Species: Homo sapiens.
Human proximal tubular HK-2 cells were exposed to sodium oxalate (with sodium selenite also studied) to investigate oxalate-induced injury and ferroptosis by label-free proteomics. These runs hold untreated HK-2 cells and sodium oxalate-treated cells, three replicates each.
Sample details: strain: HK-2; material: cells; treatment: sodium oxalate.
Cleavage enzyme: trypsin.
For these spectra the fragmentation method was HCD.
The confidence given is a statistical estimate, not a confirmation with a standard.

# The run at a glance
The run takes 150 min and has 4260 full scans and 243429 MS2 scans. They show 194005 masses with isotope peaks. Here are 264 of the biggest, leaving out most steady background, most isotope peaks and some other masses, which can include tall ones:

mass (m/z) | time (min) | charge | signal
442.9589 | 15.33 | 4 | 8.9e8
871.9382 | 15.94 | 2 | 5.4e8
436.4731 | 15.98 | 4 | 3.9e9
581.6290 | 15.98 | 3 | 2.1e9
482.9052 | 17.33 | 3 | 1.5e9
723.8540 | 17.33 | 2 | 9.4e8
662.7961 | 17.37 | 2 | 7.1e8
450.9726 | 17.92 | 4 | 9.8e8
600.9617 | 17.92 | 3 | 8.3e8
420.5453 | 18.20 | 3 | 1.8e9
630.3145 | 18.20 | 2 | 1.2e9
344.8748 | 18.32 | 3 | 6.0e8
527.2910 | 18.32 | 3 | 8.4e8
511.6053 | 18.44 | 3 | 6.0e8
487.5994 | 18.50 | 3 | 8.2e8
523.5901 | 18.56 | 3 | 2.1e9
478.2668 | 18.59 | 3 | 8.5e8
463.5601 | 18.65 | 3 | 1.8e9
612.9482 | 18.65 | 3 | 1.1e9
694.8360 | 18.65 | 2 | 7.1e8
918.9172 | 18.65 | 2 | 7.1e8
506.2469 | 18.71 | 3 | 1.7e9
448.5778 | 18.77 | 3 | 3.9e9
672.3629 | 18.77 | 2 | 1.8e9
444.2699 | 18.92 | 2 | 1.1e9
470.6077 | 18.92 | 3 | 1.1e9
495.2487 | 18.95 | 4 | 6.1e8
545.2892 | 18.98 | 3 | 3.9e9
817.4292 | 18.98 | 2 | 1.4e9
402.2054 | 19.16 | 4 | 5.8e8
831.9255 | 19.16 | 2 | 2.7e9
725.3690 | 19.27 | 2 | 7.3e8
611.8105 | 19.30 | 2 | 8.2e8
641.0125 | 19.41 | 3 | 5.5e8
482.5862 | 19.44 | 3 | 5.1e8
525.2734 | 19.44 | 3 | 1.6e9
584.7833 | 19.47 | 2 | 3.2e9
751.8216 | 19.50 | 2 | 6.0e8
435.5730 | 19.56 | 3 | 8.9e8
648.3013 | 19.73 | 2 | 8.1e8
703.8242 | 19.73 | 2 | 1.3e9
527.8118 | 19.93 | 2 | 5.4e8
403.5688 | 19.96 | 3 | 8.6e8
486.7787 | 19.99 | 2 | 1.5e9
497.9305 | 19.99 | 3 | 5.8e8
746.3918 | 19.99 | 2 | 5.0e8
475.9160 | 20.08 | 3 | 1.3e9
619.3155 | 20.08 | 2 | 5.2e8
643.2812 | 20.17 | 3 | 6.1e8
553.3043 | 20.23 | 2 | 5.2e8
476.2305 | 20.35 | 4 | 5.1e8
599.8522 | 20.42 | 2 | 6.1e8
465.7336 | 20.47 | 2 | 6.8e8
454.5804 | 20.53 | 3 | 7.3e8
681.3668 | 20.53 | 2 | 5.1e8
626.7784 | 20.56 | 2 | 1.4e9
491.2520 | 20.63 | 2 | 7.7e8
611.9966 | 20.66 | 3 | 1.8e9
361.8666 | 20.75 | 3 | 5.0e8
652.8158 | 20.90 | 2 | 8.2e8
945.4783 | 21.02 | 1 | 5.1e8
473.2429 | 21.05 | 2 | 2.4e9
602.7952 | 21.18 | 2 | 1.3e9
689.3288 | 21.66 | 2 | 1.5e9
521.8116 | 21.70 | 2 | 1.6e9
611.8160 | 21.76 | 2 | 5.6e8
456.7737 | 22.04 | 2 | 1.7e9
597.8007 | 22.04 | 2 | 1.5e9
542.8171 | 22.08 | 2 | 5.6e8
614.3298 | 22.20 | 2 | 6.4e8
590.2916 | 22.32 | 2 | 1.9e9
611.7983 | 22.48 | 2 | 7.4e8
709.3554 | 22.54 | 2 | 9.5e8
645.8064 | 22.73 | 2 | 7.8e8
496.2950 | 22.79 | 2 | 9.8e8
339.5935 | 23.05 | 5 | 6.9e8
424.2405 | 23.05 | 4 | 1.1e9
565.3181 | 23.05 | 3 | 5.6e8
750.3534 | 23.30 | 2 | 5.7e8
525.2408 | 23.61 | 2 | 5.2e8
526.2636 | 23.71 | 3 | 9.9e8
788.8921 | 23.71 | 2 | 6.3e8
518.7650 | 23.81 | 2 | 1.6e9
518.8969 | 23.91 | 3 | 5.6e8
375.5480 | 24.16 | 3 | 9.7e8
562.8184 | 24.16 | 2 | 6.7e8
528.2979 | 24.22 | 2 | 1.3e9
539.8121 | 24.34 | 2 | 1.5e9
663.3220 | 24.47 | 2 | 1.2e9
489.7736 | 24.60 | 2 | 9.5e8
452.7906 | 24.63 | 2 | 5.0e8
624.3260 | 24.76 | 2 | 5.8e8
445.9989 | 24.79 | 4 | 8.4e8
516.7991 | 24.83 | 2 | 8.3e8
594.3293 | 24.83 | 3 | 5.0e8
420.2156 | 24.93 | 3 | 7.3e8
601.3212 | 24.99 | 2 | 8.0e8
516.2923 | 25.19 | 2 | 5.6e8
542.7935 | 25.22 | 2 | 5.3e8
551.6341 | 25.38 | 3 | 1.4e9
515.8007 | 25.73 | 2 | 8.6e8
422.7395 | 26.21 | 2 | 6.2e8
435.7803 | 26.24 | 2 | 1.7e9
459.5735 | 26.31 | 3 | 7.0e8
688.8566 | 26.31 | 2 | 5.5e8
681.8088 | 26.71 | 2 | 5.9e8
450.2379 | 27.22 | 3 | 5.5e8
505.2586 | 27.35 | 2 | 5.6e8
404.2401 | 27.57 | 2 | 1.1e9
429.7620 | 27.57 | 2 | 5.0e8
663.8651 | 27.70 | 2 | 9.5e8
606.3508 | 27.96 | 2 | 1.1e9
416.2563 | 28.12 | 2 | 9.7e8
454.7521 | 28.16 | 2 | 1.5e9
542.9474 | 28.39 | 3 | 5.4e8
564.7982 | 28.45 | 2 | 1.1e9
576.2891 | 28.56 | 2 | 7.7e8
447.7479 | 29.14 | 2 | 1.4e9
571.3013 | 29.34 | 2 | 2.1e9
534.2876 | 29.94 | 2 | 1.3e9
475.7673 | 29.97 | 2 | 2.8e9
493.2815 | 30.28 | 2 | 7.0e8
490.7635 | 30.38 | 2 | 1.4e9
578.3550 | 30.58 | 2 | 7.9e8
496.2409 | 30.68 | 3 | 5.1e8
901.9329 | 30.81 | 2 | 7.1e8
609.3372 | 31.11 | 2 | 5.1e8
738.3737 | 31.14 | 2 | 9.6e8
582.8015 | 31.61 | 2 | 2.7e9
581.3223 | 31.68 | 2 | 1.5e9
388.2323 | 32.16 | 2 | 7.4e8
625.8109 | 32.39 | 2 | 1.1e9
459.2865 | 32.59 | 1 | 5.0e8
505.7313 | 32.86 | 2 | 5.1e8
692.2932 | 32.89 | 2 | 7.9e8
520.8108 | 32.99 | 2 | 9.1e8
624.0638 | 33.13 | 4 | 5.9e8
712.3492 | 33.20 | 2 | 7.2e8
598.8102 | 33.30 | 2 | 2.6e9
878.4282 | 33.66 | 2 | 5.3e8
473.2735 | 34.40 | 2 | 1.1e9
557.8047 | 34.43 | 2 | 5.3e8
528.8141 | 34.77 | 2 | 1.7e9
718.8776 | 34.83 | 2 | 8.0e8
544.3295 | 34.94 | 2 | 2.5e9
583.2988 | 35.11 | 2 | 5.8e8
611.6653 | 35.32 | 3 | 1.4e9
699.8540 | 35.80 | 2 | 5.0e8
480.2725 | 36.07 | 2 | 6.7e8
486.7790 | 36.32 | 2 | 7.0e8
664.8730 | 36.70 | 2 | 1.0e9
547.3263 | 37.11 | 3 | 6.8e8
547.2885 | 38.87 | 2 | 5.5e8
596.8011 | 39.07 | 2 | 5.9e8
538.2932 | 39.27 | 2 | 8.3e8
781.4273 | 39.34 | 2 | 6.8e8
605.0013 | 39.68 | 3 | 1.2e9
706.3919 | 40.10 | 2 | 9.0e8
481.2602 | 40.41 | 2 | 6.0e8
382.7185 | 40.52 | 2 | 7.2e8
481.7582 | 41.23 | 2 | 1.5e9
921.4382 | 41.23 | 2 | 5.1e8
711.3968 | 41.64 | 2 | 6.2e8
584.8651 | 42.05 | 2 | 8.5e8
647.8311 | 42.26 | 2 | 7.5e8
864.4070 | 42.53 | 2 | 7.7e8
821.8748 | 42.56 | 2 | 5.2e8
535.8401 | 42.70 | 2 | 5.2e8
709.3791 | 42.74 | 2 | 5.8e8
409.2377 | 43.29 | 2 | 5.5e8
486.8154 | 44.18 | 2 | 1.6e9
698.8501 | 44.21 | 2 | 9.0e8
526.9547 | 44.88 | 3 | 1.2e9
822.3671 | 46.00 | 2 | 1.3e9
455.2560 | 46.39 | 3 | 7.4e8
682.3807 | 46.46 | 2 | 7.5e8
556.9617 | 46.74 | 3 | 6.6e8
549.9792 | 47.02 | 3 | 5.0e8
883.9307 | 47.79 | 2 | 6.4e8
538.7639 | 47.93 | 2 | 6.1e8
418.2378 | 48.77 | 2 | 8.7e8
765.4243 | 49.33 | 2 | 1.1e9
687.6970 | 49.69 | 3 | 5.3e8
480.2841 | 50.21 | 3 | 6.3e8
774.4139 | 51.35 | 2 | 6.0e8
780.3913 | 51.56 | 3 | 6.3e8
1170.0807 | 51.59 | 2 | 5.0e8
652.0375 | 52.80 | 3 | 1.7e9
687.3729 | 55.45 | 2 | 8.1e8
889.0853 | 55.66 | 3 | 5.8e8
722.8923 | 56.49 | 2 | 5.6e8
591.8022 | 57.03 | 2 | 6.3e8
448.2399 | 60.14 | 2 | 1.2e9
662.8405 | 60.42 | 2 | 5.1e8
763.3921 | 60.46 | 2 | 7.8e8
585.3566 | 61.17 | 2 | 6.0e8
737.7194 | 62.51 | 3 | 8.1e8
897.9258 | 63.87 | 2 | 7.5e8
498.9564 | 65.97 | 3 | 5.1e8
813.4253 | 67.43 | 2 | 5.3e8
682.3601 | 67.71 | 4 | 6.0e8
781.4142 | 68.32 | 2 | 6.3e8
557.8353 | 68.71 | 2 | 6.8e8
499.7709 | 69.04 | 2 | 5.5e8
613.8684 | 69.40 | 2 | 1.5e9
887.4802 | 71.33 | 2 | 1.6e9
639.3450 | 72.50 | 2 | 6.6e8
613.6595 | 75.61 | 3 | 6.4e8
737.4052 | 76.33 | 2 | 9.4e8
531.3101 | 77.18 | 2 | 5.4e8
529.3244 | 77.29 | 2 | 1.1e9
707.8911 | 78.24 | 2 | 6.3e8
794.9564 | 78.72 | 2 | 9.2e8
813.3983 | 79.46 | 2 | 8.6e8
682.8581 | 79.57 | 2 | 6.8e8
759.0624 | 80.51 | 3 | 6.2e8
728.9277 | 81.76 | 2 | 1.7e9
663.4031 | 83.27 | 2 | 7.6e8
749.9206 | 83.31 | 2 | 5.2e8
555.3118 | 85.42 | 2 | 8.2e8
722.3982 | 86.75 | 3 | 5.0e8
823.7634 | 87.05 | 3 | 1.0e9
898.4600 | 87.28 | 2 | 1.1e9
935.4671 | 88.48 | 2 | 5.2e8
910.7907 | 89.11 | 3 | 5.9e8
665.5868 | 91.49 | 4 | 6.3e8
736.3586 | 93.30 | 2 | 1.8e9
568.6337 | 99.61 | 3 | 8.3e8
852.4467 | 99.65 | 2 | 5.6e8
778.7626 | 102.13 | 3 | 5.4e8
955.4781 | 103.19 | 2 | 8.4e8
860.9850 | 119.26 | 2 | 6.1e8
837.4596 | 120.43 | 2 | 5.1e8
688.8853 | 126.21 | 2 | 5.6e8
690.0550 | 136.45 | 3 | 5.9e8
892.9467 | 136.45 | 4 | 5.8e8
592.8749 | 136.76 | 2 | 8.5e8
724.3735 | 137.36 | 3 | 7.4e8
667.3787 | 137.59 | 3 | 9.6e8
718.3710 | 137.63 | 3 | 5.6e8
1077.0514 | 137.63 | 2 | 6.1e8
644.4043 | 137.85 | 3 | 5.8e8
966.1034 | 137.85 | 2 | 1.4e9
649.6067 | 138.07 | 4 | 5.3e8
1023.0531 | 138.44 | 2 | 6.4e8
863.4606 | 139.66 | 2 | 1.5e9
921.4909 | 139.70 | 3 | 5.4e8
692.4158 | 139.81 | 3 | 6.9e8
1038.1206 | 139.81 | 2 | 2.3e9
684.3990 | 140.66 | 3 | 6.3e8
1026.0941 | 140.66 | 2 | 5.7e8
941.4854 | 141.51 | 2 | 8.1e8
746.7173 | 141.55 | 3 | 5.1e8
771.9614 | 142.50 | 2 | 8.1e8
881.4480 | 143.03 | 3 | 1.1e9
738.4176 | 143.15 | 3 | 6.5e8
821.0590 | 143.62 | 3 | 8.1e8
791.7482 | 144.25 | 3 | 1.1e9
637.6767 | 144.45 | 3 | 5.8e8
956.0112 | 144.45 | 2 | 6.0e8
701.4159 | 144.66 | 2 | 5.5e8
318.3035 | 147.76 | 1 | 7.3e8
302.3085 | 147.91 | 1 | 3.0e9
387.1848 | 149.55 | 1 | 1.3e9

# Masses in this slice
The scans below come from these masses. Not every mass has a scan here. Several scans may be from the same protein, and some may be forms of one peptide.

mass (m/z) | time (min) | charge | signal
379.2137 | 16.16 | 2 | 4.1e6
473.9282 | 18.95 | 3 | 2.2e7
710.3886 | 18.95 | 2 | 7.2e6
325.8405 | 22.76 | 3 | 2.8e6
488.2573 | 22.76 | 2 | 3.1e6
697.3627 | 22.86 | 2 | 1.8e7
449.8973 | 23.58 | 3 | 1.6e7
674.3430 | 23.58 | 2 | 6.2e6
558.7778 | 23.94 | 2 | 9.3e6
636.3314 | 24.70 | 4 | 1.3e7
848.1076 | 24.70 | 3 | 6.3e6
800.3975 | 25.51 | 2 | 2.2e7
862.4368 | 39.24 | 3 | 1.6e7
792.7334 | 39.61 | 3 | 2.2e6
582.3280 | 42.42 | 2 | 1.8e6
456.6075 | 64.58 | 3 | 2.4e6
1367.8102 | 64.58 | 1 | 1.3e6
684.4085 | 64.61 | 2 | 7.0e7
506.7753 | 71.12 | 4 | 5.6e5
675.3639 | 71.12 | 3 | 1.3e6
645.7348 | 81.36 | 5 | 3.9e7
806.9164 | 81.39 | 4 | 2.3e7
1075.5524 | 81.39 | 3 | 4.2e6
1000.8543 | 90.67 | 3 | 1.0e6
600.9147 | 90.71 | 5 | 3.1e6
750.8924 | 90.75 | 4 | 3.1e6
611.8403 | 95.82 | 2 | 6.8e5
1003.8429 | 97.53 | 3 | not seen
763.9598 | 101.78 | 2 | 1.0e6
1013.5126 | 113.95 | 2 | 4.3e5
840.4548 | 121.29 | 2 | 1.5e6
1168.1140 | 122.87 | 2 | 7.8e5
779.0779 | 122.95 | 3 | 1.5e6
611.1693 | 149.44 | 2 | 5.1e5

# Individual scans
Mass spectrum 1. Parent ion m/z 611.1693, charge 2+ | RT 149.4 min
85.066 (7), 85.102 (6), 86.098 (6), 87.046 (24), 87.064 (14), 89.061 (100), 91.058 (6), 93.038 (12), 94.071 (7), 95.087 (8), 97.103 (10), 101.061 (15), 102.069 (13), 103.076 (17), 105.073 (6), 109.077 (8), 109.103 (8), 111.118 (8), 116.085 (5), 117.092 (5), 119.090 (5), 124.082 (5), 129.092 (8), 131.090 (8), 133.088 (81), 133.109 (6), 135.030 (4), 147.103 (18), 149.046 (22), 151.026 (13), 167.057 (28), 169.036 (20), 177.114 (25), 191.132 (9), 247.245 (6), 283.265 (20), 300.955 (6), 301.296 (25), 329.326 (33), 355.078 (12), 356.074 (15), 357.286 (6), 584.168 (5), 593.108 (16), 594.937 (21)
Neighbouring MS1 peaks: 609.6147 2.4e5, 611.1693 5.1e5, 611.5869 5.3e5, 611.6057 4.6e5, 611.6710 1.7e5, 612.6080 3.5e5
Hits: unidentified

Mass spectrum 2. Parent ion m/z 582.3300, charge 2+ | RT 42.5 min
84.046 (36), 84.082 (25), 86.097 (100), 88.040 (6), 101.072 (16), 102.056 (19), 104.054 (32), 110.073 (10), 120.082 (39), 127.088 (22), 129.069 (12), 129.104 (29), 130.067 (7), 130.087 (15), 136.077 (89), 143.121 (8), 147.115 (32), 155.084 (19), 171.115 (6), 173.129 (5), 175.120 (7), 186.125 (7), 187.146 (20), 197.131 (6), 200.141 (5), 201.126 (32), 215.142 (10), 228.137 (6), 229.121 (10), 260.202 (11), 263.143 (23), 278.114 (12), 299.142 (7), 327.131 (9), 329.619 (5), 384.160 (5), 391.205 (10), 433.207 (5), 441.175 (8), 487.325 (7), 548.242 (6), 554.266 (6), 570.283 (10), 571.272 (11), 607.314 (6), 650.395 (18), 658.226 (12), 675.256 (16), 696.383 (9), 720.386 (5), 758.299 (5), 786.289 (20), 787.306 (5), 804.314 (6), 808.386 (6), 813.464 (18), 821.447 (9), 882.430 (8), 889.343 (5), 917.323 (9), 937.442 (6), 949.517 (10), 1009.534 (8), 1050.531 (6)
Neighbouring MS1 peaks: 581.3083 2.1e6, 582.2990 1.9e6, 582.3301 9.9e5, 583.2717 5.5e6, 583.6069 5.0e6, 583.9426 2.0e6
Hits:
1. ITQTLMDTLK (prob. 90%)
Peak annotations:
imm. Q-NH3	84.05
imm. K-NH3	84.08
imm. L/I	86.10
imm. D	88.04
imm. Q	101.07
imm. M	104.05
y1-H2O	129.10
y1-NH3	130.09
y1	147.12
a2	187.15
b2-H2O	197.13
b2	215.14
y2	260.20
y5	607.31
y6	720.39
y7	821.45
y8	949.52
y9	1050.53

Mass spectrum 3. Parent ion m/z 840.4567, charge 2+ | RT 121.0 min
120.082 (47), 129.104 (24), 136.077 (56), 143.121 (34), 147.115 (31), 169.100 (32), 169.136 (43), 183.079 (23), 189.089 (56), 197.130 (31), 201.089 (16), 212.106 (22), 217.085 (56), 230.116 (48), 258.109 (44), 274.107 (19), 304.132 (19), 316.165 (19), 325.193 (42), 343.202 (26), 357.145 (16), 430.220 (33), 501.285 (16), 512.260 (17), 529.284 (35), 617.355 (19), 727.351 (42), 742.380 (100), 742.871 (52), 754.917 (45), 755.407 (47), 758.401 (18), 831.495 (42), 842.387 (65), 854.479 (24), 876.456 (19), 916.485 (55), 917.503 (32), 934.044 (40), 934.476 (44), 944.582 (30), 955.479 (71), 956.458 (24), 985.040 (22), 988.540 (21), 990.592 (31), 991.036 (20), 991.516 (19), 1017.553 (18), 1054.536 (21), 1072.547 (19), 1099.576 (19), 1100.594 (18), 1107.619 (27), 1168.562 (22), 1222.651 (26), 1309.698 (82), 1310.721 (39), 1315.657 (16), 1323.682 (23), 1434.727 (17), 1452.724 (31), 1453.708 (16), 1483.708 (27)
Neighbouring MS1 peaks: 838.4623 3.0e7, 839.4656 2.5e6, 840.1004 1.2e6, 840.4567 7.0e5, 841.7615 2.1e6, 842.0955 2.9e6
Hits:
1. EAGISDYLTIEELVK (prob. 99%)
Peak annotations:
y1-H2O	129.10
imm. Y	136.08
y1	147.12
b2-H2O	183.08
b2	201.09
a3	230.12
b3	258.11
y5	617.36
y7	831.50
y8	944.58
y9	1107.62
y10	1222.65
y11	1309.70
b13	1434.73

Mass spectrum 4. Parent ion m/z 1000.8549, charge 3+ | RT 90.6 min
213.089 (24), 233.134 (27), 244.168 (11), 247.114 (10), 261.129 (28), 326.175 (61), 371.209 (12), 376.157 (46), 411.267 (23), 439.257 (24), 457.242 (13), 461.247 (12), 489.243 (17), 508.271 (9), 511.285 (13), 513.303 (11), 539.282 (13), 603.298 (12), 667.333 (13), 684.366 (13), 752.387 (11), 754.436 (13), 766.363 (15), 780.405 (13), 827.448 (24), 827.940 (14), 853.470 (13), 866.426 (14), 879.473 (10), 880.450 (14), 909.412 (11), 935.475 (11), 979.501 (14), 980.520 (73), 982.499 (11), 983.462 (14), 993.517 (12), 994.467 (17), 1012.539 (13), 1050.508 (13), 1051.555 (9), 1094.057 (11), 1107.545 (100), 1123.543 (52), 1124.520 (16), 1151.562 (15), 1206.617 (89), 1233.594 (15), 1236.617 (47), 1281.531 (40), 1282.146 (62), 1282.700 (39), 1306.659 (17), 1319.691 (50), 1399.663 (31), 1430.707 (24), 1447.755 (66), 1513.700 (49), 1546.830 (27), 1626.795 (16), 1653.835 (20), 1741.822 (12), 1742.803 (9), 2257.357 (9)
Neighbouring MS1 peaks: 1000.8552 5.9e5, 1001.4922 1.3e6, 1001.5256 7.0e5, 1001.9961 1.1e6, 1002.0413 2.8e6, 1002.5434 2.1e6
Hits:
1. LPDLPYDYGALEPHINAQIMQLHHSK (prob. 90%)
Peak annotations:
b3	326.18
y3	371.21
b4	439.26
y4	508.27
y14 2+	827.45
y7	880.45
y8	993.52
y18 2+	1012.54
y19 2+	1094.06
y20 2+	1151.56
y11	1306.66
y14	1653.84

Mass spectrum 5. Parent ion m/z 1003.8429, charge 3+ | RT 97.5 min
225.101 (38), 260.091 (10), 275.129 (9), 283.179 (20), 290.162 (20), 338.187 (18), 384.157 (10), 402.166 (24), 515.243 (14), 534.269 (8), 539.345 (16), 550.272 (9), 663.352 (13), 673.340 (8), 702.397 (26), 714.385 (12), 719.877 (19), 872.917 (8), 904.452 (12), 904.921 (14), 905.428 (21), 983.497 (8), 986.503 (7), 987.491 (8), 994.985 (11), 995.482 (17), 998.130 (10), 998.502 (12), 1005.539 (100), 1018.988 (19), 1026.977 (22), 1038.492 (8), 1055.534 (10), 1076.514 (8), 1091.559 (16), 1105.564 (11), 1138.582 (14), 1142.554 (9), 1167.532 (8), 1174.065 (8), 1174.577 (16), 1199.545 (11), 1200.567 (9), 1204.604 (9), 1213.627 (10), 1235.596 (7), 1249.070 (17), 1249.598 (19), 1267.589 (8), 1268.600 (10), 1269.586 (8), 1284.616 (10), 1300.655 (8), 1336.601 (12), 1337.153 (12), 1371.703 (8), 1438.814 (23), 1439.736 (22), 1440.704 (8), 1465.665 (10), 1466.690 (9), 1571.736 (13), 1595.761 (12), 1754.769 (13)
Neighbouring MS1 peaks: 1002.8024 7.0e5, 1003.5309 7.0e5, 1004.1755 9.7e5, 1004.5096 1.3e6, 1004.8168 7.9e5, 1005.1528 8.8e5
Hits:
1. HSLPDLPYDYGALEPHINAQIMQLHH (prob. 90%)
Peak annotations:
b2	225.10
y2-H2O	275.13
b3	338.19
y4	534.27
b5	550.27
b6	663.35
y12 2+	719.88
y17 2+	986.50
b9	1038.49
y9	1091.56
y20 2+	1174.07
y20 2+ isotope	1174.58
y10	1204.60
b14	1571.74

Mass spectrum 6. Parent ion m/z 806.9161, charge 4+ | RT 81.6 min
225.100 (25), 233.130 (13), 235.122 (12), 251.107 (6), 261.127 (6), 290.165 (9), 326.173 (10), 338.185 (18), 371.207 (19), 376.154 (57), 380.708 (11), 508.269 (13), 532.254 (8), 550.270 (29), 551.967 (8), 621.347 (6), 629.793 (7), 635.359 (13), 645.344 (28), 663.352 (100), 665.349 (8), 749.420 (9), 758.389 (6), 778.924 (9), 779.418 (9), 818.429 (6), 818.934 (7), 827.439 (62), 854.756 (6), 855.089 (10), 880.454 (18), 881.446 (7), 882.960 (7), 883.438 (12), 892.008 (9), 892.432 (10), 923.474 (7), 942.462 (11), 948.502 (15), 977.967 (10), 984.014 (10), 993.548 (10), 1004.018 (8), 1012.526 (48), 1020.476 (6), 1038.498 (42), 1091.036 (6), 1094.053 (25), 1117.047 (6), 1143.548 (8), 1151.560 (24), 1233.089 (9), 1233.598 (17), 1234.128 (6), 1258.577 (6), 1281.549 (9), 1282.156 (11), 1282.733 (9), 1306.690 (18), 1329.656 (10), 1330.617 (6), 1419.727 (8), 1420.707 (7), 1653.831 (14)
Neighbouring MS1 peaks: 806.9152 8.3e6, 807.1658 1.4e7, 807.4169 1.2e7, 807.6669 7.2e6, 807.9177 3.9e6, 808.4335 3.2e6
Relative to scan 5, this peptide measures about 215.13 Da heavier. The peaks in common include that scan's b2, b3, b5, b6 and b9. Moved by the same mass, divided by the ion's charge: scan 5's y9 to 1306.69 (y11 here), y10 to 1419.73 (y12 here), y12 2+ to 827.44 (y14 2+ here), y17 2+ to 1094.05 (y19 2+ here).
Hits:
1. HSLPDLPYDYGALEPHINAQIMQLHHSK (prob. 99%)
Peak annotations:
b2	225.10
int PY-CO	233.13
int PH	235.12
int PY	261.13
int LPD	326.17
b3	338.19
y3	371.21
int PYD	376.15
b7 2+	380.71
y4	508.27
b5-H2O	532.25
b5	550.27
y14 3+	551.97
y5	621.35
b11 2+	629.79
a6	635.36
b6-H2O	645.34
b6	663.35
y6	749.42
y13 2+	778.92
y14-H2O 2+	818.43
y14-NH3 2+	818.93
y14 2+	827.44
y22 3+	854.76
y22 3+ isotope	855.09
y7	880.45
y15-H2O 2+	882.96
y15-NH3 2+	883.44
b8	923.47
y16 2+	948.50
y17 2+	984.01
y8	993.55
y18-NH3 2+	1004.02
y18 2+	1012.53
b9-H2O	1020.48
b9	1038.50
y19 2+	1094.05
y20 2+	1151.56
y21 2+	1233.09
y21 2+ isotope	1233.60
b11	1258.58
y11	1306.69
y23-NH3 2+	1329.66
y12	1419.73

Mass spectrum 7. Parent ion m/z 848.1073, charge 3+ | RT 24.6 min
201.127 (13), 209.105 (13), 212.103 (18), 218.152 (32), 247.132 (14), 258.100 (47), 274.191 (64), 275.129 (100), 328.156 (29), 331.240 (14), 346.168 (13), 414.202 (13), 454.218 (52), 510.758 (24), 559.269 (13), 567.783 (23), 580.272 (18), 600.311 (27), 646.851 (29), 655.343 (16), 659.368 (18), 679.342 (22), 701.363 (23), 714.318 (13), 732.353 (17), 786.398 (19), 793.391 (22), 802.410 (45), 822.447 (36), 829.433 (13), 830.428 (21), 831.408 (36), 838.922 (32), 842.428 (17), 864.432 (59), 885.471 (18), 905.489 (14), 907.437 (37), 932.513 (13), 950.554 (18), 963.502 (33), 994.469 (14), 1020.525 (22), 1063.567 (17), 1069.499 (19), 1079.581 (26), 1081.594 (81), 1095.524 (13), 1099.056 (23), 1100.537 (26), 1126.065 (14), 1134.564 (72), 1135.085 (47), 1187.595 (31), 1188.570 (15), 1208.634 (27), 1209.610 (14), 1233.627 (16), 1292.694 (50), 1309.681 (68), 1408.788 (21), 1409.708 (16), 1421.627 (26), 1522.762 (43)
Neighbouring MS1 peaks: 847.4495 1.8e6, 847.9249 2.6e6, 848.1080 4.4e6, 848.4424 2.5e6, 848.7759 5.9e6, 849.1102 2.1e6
Hits:
1. HHAAYVNNLNVTEEKYQEALAK (prob. 99%)
Peak annotations:
y2-NH3	201.13
b4 2+	209.11
y2	218.15
a2	247.13
b2	275.13
b3-H2O	328.16
y3	331.24
b3	346.17
b8 2+	454.22
b9 2+	510.76
b10-NH3 2+	559.27
b10 2+	567.78
b5	580.27
y11 2+	655.34
y6	659.37
b6	679.34
b13 2+	732.35
b7	793.39
y7	822.45
parent-NH3 3+	842.43
b8	907.44
y8-H2O	932.51
y8	950.55
b9	1020.53
y18 2+	1063.57
y9	1079.58
y19 2+	1099.06
y20-NH3 2+	1126.07
b10	1134.56
y10	1208.63
b11	1233.63
y11	1309.68
Apparently also in the isolation window: ISSNPNPVVQMSVGHK, charge 2, m/z 847.45; its peaks: y7 786.40, y8 885.47, y10 1081.59, y12 1292.69

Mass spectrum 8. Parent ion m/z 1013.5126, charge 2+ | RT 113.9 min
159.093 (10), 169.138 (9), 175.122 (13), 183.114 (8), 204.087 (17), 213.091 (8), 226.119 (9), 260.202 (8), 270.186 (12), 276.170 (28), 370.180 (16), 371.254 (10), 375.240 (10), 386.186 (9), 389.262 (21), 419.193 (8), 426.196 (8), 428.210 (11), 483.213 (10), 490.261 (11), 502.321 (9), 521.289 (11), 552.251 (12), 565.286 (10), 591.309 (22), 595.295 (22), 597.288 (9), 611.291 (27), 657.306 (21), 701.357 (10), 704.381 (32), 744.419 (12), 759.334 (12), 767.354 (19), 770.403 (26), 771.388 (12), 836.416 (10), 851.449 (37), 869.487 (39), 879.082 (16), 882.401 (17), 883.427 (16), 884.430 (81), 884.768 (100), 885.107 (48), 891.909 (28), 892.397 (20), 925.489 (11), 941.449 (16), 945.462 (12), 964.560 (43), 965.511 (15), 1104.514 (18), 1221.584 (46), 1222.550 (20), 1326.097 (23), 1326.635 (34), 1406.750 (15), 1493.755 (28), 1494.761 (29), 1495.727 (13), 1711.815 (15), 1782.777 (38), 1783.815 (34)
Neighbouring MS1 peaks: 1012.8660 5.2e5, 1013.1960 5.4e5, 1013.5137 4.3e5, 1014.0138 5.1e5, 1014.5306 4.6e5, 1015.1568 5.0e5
Hits:
1. DSIGC[Carbamidomethyl]STNNILFLTDVTR (prob. 99%)
Peak annotations:
y1	175.12
y2	276.17
y3	375.24
y4	490.26
y5	591.31
y6	704.38
y7	851.45
y8	964.56
y12	1406.75

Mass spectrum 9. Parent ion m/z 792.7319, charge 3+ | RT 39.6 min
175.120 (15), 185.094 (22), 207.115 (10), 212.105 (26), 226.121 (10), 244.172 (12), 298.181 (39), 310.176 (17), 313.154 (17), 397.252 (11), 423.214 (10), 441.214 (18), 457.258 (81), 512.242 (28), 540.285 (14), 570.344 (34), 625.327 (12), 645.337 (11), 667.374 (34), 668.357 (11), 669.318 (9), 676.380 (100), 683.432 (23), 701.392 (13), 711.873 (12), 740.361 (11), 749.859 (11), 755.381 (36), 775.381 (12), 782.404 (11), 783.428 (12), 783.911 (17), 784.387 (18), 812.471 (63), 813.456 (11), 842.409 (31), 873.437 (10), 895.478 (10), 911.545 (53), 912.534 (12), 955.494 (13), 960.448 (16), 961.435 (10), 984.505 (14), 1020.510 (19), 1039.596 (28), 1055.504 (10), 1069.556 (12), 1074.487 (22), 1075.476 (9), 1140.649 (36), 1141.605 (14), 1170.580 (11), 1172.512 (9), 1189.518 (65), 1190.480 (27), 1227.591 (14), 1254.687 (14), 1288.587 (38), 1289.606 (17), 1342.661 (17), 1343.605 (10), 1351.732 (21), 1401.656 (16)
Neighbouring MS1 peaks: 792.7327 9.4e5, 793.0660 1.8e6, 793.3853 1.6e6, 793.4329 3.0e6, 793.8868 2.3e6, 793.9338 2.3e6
Hits:
1. GGGHINHSIFWTNLSPNGGGEPK (prob. 90%)
Peak annotations:
y2	244.17
y8	755.38
y9	842.41
b9	873.44
y10	955.49
b10	1020.51
y12	1170.58

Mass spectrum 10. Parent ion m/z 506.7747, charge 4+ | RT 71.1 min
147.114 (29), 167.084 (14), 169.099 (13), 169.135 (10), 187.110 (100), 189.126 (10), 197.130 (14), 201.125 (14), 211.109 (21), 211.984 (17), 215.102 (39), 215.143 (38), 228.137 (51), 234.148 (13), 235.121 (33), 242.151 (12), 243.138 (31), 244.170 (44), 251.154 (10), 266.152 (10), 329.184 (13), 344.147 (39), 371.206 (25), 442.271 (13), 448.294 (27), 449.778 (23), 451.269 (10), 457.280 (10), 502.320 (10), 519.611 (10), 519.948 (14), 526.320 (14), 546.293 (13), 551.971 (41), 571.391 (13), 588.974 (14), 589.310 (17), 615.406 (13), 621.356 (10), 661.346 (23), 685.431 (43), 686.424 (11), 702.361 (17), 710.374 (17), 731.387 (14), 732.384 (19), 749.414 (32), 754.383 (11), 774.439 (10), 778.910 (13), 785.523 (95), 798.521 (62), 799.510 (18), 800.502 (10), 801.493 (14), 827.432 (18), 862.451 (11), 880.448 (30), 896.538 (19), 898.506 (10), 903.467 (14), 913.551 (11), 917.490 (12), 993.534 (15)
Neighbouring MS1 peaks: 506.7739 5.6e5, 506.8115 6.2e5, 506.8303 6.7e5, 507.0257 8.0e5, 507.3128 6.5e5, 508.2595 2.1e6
Compared with scan 4, this peptide measures about 976.47 Da lighter. The peaks in common include that scan's y3, y7 and y8.
Hits:
1. GALEPHINAQIMQLHHSK (prob. 99%)
Peak annotations:
y1	147.11
y2	234.15
b3	242.15
y3	371.21
y13 3+	519.61
y13 3+ isotope	519.95
y5	621.36
int PHINAQ	661.35
b13 2+	702.36
y12 2+	710.37
y6-H2O	731.39
y6-NH3	732.38
y6	749.41
y13 2+	778.91
b15 2+	827.43
y7-H2O	862.45
y7	880.45
b9	903.47
y8	993.53

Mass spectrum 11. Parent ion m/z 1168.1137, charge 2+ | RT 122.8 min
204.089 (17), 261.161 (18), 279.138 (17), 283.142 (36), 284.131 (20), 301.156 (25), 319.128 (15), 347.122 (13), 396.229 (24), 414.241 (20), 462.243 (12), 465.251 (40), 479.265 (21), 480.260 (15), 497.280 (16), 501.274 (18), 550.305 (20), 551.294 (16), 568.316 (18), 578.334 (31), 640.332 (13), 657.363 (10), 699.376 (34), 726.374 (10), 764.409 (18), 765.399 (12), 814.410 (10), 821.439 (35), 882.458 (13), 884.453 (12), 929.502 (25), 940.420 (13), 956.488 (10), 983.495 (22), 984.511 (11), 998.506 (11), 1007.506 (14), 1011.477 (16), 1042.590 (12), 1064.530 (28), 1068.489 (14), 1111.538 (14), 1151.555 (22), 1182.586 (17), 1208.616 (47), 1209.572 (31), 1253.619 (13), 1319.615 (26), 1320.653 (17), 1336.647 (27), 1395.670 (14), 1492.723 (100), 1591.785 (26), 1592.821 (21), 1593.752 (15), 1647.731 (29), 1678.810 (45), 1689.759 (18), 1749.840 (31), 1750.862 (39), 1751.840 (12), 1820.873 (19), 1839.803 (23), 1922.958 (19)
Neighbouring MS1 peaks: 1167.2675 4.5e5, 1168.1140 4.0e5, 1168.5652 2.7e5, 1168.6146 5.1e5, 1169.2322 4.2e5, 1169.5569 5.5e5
Hits:
1. EK[Carbamyl]LTAASVGVQGSGWGWLGFNK (prob. 90%)
Peak annotations:
y2	261.16
b2-H2O	283.14
b2	301.16
b3-H2O	396.23
b3	414.24
y4	465.25
b4-H2O	497.28
b5-H2O	568.32
y5	578.33
b6-NH3	640.33
b6	657.36
b7-H2O	726.37
y6	764.41
y7	821.44
b9-H2O	882.46
y8	1007.51
y9	1064.53
y10	1151.56
y12-NH3	1319.62
y12	1336.65
y14	1492.72
y15	1591.79
y16	1678.81
y17	1749.84
y18	1820.87

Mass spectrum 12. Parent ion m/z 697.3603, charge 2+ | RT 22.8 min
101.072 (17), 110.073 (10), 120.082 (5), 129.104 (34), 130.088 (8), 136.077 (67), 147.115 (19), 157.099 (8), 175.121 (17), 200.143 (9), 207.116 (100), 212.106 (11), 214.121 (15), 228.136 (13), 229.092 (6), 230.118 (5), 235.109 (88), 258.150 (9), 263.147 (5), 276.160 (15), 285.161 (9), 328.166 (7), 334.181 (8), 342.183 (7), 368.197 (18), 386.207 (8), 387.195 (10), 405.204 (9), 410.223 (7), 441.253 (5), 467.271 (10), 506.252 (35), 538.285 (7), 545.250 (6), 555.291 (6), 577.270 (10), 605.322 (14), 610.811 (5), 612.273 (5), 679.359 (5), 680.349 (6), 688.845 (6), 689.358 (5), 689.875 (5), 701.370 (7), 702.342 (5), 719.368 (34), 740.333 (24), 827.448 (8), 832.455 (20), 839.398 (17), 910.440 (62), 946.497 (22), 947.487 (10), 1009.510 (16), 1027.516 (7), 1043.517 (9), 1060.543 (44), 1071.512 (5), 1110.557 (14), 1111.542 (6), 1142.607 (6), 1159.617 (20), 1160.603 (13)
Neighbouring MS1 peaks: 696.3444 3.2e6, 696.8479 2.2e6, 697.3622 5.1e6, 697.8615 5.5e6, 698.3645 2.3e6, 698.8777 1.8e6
Hits:
1. AYVNNLNVTEEK (prob. 99%)
Peak annotations:
y1-H2O	129.10
y1-NH3	130.09
imm. Y	136.08
y1	147.12
int NL-CO	200.14
a2	207.12
int VN	214.12
int NL	228.14
b2	235.11
y2-H2O	258.15
y2	276.16
int VNN	328.17
b3	334.18
int NNL	342.18
y3-H2O	387.20
y3	405.20
int VNNL	441.25
y4	506.25
y5	605.32
parent-NH3 2+	688.85
y6-NH3	702.34
y6	719.37
y7	832.46
y8	946.50
y9-NH3	1043.52
y9	1060.54
y10	1159.62

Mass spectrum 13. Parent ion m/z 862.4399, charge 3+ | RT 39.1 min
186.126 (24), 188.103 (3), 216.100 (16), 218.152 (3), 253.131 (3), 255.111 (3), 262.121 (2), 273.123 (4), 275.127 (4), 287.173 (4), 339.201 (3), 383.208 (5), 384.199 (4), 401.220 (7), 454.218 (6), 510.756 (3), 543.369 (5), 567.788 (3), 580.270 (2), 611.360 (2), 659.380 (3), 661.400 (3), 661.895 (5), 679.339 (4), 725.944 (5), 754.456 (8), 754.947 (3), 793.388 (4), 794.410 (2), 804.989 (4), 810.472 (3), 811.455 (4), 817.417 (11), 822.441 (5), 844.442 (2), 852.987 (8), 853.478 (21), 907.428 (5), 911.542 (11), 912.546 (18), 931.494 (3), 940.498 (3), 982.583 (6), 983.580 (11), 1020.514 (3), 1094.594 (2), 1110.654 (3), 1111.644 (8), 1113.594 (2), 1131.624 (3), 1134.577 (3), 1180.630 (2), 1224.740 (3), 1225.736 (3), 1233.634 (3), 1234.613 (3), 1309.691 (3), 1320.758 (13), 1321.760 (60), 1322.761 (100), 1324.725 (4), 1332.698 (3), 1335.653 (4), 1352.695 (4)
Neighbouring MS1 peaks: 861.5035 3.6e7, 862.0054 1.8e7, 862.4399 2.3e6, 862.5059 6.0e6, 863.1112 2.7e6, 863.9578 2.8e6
Hits:
1. HHAAYVNNLNVTEEK[Carbamyl]YQEALAK (prob. 40%)
Peak annotations:
y2	218.15
b2	275.13
b8 2+	454.22
b9 2+	510.76
b10 2+	567.79
b5	580.27
y6	659.38
b6	679.34
b7	793.39
y7	822.44
b8	907.43
b9	1020.51
b11	1233.63
y10-NH3	1234.61
y11-NH3	1335.65
y11	1352.70

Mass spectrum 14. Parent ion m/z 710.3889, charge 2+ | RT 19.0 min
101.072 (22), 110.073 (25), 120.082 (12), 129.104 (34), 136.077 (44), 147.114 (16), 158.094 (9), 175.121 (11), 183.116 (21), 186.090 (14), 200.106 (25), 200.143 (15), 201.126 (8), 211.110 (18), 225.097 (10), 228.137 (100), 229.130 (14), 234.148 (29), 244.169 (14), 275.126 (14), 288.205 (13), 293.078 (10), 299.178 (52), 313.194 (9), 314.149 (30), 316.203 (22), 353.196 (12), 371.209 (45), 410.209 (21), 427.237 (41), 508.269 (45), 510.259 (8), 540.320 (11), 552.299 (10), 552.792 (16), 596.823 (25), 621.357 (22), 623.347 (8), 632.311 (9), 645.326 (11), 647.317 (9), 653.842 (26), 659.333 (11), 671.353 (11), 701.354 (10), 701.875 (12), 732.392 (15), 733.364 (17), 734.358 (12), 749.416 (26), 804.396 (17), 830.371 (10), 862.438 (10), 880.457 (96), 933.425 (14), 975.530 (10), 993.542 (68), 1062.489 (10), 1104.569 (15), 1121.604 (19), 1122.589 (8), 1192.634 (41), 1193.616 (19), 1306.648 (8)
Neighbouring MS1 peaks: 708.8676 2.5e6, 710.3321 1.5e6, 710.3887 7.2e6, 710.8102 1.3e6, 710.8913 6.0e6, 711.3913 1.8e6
Against scan 10, the neutral mass is about 604.31 Da lighter. Shared peaks include that scan's y1, y2, y3, y5, y6, y7 and y8.
Hits:
1. INAQIMQLHHSK (prob. 99%)
Peak annotations:
imm. Q	101.07
imm. H	110.07
y1-H2O	129.10
y1	147.11
int NA-CO	158.09
int NA	186.09
int AQ	200.11
a2	200.14
b2-NH3	211.11
b2	228.14
y2	234.15
int HH	275.13
b3	299.18
int AQI	313.19
int NAQ	314.15
y3-H2O	353.20
y3	371.21
b4-NH3	410.21
b4	427.24
y4	508.27
int MQLH	510.26
b5	540.32
y9-H2O 2+	552.30
y9-NH3 2+	552.79
y10 2+	596.82
y5	621.36
y11-NH3 2+	645.33
y11 2+	653.84
parent-NH3 2+	701.88
y6-NH3	732.39
y6	749.42
y7-H2O	862.44
y7	880.46
y8-H2O	975.53
y8	993.54
y9-NH3	1104.57
y9	1121.60
y10	1192.63

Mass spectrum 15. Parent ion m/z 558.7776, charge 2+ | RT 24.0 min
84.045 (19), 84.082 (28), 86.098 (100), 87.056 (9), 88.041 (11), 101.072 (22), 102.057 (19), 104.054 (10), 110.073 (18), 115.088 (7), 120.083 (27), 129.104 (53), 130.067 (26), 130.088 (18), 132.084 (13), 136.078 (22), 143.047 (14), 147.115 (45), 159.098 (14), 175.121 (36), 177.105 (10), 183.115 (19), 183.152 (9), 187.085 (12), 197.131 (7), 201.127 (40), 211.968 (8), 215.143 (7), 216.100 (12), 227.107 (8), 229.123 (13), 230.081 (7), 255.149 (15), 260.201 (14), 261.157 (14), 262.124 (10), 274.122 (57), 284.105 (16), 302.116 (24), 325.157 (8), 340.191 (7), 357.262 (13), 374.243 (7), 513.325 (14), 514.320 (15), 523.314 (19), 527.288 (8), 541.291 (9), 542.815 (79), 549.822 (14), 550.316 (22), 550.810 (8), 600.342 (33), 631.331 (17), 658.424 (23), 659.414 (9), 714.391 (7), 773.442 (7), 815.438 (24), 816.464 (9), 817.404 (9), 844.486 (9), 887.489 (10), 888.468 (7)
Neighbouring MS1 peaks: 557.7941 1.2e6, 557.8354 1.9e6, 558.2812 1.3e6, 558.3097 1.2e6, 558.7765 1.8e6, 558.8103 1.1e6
Hits:
1. DWTNPEINK (prob. 99%)
Peak annotations:
imm. E-H2O	84.05
imm. K-NH3	84.08
imm. L/I	86.10
imm. N	87.06
a1	88.04
imm. E	102.06
y1-H2O	129.10
y1-NH3	130.09
y1	147.12
y2	261.16
a2	274.12
b2-H2O	284.11
b2	302.12
int PEI	340.19
y3	374.24
y5	600.34
y6	714.39
y7	815.44

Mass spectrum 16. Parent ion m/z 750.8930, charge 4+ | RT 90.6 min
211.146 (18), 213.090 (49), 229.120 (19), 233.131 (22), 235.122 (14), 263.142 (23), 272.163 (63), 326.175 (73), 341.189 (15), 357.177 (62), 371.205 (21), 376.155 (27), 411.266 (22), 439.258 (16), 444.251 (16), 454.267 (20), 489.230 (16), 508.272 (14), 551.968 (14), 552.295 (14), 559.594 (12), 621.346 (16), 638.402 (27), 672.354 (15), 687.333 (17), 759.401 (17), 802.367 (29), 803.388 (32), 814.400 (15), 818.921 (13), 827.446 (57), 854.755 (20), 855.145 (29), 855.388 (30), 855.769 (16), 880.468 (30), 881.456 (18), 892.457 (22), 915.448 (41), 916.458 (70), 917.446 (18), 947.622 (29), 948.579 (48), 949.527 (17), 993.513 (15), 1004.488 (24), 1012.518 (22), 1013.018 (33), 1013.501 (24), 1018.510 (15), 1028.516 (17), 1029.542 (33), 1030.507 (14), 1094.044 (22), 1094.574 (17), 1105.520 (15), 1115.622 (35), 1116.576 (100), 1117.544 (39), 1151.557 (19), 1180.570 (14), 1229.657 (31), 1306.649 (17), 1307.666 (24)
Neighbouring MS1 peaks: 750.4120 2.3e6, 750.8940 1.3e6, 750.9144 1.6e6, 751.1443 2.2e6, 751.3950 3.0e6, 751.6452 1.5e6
Same neutral mass as scan 4, at another charge and at about the same time. Shared peaks include that scan's y3, y4, y8, y11, y14 2+, y18 2+, y19 2+ and y20 2+.
Hits:
1. LPDLPYDYGALEPHINAQIMQLHHSK (prob. 99%)
Peak annotations:
b2	211.15
b3	326.18
y3	371.21
b4	439.26
y4	508.27
y14 3+	551.97
y9-H2O 2+	552.30
y5	621.35
b7	814.40
y14-NH3 2+	818.92
y14 2+	827.45
y22 3+	854.76
y23 3+	892.46
y8	993.51
b18 2+	1004.49
y18 2+	1012.52
y18 2+ isotope	1013.02
y19 2+	1094.04
b10	1105.52
b20-H2O 2+	1117.54
y20 2+	1151.56
y11	1306.65

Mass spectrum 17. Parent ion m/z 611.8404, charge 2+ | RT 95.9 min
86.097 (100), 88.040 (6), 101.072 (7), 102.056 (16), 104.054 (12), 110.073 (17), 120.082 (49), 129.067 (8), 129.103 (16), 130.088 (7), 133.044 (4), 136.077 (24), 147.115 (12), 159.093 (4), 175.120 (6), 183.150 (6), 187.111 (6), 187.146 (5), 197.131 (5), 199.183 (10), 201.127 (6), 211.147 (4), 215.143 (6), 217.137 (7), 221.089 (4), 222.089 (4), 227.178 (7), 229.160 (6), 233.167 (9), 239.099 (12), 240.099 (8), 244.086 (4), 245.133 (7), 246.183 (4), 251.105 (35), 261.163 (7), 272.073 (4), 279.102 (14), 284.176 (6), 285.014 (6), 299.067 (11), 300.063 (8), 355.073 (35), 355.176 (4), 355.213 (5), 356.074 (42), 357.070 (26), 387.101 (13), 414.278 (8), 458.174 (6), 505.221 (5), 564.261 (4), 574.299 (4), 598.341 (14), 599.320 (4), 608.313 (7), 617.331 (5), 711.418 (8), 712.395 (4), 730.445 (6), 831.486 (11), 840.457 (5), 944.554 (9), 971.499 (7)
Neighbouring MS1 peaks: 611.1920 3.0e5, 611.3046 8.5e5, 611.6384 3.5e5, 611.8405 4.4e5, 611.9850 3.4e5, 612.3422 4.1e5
Hits:
1. DYLTIEELVK (prob. 75%)
Peak annotations:
imm. L/I	86.10
a1	88.04
imm. E	102.06
y1-H2O	129.10
y1-NH3	130.09
imm. Y	136.08
y1	147.12
y2-NH3	229.16
y2	246.18
a2	251.11
b2	279.10
y6	730.45
y7	831.49
y8	944.55

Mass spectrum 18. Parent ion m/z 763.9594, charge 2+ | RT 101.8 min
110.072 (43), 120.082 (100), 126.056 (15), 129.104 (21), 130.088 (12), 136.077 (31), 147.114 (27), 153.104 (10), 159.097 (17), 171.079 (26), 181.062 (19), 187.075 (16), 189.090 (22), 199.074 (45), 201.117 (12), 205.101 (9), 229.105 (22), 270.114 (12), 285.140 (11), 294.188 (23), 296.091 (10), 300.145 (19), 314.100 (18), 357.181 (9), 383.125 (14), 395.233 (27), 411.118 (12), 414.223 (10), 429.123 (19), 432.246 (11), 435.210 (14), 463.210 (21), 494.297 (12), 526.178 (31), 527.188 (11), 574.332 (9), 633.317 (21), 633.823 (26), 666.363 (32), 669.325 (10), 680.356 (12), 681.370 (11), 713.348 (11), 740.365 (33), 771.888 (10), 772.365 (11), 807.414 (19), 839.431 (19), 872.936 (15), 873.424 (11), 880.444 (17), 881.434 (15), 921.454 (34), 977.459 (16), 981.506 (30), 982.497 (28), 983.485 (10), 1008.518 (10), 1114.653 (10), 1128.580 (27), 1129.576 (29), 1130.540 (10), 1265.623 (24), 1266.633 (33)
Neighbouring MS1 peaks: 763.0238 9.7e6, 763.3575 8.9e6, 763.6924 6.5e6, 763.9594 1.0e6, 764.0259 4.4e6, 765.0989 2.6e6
Hits:
1. EVLASQLLVLTGQR (prob. 60%)
Peak annotations:
b4-H2O	395.23
y5	574.33
y10	1114.65

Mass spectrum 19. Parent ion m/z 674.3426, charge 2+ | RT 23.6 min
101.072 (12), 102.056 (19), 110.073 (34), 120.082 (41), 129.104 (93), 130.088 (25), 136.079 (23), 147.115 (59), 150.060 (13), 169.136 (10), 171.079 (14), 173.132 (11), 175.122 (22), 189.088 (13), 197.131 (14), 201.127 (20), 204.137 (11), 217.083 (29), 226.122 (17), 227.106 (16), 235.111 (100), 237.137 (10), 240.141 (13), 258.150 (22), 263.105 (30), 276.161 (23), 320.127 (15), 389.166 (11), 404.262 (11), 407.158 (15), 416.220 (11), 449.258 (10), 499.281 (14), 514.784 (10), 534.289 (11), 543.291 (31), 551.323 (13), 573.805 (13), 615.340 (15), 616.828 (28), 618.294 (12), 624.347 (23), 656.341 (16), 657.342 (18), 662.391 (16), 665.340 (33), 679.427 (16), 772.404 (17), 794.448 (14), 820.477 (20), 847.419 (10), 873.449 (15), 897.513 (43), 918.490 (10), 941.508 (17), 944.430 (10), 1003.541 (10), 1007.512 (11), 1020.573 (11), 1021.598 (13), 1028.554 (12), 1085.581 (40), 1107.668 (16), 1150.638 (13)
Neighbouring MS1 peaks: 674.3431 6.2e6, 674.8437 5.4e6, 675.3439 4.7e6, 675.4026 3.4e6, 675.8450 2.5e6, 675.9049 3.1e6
Hits:
1. DFGSFDKFKEK (prob. 99%)
Peak annotations:
imm. E	102.06
imm. F	120.08
y1-H2O	129.10
y1-NH3	130.09
y1	147.12
a2	235.11
y2-H2O	258.15
b2	263.11
y2	276.16
b3	320.13
y3	404.26
b4	407.16
y8 2+	514.78
y4-NH3	534.29
y9 2+	543.29
y4	551.32
y10 2+	616.83
y5-NH3	662.39
parent-H2O 2+	665.34
y5	679.43
y6	794.45
y7	941.51
b8	944.43
y8	1028.55
y9	1085.58

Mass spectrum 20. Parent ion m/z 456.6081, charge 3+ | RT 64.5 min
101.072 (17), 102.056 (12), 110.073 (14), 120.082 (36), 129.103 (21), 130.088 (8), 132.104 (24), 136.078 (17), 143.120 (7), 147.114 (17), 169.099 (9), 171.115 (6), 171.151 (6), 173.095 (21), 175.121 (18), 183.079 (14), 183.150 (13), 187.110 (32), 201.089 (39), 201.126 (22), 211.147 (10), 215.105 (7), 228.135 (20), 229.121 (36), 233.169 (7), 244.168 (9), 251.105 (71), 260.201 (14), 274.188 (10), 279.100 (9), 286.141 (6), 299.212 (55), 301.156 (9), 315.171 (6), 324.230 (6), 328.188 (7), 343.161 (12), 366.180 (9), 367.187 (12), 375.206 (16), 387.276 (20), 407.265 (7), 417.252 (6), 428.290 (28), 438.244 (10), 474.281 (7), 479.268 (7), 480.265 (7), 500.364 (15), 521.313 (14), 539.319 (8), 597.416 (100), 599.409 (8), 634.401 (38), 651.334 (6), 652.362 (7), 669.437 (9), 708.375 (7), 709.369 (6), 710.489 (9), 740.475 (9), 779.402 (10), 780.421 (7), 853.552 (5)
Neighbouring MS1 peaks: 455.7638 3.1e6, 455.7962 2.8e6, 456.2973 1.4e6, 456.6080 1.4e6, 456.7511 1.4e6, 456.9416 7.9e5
Hits:
1. DVTAQIALQPALK (prob. 90%)
Peak annotations:
imm. Q	101.07
y1-H2O	129.10
y1-NH3	130.09
y1	147.11
a2	187.11
b2	215.11
y2	260.20
y4	428.29
y5-NH3	539.32
y6	669.44
y7	740.48

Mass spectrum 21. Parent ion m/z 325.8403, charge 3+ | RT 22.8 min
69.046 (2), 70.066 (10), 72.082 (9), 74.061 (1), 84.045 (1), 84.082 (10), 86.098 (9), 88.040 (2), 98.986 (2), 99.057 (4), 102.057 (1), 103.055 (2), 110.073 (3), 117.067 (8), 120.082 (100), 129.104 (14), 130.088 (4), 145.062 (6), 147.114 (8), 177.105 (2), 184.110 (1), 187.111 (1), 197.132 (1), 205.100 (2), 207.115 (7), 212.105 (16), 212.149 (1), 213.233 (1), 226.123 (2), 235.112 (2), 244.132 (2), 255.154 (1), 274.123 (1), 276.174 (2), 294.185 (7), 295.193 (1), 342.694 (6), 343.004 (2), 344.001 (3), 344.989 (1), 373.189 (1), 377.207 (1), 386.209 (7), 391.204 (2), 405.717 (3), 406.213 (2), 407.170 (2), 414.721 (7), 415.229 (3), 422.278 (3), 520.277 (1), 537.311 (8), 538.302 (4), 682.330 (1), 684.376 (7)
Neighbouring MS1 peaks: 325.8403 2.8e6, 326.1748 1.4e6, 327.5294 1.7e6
Hits:
1. FGSFDKFK (prob. 99%)
Peak annotations:
y1 2+	74.06
imm. K-NH3	84.08
imm. D	88.04
int GS-CO	117.07
imm. F	120.08
y1-H2O	129.10
y1-NH3	130.09
int GS	145.06
y1	147.11
a2	177.11
b2	205.10
int SF-CO	207.12
int SF	235.11
int DK	244.13
b3-H2O	274.12
y2-H2O	276.17
y2	294.19
y5 2+	342.69
y6-H2O 2+	377.21
y6 2+	386.21
int FDK	391.20
y7-H2O 2+	405.72
y7-NH3 2+	406.21
y7 2+	414.72
y3	422.28
y4-NH3	520.28
y4	537.31
b6	682.33
y5	684.38

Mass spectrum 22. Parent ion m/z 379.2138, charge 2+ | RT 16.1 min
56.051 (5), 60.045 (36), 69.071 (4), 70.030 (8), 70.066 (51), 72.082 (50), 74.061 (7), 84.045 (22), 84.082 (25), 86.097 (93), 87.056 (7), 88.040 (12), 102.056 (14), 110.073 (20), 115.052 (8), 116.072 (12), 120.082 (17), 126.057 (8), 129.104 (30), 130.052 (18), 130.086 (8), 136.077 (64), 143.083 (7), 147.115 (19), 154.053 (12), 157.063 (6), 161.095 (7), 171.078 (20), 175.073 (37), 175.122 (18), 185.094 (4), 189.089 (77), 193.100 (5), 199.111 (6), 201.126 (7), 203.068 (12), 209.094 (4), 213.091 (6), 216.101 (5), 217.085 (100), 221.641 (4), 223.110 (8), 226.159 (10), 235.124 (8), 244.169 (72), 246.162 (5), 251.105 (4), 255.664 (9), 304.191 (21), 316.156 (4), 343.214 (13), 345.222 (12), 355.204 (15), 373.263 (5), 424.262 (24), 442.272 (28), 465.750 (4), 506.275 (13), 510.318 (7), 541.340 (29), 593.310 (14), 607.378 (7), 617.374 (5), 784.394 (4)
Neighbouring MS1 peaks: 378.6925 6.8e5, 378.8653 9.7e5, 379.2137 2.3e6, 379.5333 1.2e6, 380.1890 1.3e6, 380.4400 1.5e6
Hits:
1. SEVPTPK (prob. 85%)
Peak annotations:
a1	60.05
imm. P	70.07
imm. V	72.08
imm. T	74.06
imm. E-H2O	84.05
imm. K-NH3	84.08
imm. E	102.06
y1-H2O	129.10
y1-NH3	130.09
y1	147.12
a2	189.09
int PT	199.11
b2	217.09
y4 2+	221.64
y2-H2O	226.16
y2	244.17
b3	316.16
y4-H2O	424.26
y4	442.27
y5	541.34

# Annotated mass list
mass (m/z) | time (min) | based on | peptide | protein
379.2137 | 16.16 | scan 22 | SEVPTPK | HMGA1
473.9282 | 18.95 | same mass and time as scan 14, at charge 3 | INAQIMQLHHSK | SOD2
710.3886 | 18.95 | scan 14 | INAQIMQLHHSK | SOD2
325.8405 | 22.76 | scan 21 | FGSFDKFK | SOD2
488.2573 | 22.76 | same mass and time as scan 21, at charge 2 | FGSFDKFK | SOD2
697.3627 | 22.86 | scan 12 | AYVNNLNVTEEK | SOD2
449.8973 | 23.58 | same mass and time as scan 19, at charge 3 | DFGSFDKFKEK | SOD2
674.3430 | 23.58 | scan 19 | DFGSFDKFKEK | SOD2
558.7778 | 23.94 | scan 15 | DWTNPEINK | EMC8
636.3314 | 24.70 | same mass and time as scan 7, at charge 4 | HHAAYVNNLNVTEEKYQEALAK | SOD2
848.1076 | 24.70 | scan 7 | HHAAYVNNLNVTEEKYQEALAK | SOD2
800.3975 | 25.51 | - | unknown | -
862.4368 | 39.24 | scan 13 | HHAAYVNNLNVTEEK[Carbamyl]YQEALAK (only a guess) | SOD2, if the peptide is right
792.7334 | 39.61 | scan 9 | GGGHINHSIFWTNLSPNGGGEPK | SOD2
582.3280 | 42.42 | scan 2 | ITQTLMDTLK | RAB3GAP2
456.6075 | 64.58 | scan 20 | DVTAQIALQPALK | SOD2
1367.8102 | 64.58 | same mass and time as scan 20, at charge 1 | DVTAQIALQPALK | SOD2
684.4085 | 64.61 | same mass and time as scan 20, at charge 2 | DVTAQIALQPALK | SOD2
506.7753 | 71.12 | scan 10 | GALEPHINAQIMQLHHSK | SOD2
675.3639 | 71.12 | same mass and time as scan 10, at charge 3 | GALEPHINAQIMQLHHSK | SOD2
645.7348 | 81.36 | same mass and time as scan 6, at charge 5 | HSLPDLPYDYGALEPHINAQIMQLHHSK | SOD2
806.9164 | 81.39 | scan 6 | HSLPDLPYDYGALEPHINAQIMQLHHSK | SOD2
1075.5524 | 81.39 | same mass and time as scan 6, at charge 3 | HSLPDLPYDYGALEPHINAQIMQLHHSK | SOD2
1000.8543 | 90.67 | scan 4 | LPDLPYDYGALEPHINAQIMQLHHSK | SOD2
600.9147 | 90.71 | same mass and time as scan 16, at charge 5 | LPDLPYDYGALEPHINAQIMQLHHSK | SOD2
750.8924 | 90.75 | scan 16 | LPDLPYDYGALEPHINAQIMQLHHSK | SOD2
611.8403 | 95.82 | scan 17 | DYLTIEELVK (uncertain) | FUCA2, if the peptide is right
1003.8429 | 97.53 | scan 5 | HSLPDLPYDYGALEPHINAQIMQLHH | SOD2
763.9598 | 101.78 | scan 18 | EVLASQLLVLTGQR (uncertain) | RAB3GAP2, if the peptide is right
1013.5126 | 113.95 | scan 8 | DSIGC[Carbamidomethyl]STNNILFLTDVTR | ENOPH1
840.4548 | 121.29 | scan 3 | EAGISDYLTIEELVK | FUCA2
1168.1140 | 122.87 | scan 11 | EK[Carbamyl]LTAASVGVQGSGWGWLGFNK | SOD2
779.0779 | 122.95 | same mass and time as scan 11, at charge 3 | EK[Carbamyl]LTAASVGVQGSGWGWLGFNK | SOD2
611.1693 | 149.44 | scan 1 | unknown | -

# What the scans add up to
- Scans 4, 5, 6, 7, 9, 10, 11, 12, 14, 16, 19, 20 and 21: 12 peptides of Superoxide dismutase [Mn], mitochondrial (SOD2, P04179). These scans cover residues 26-75, 77-89, 92-114 and 124-154 of its 222 residues. Scan 13 may belong here too.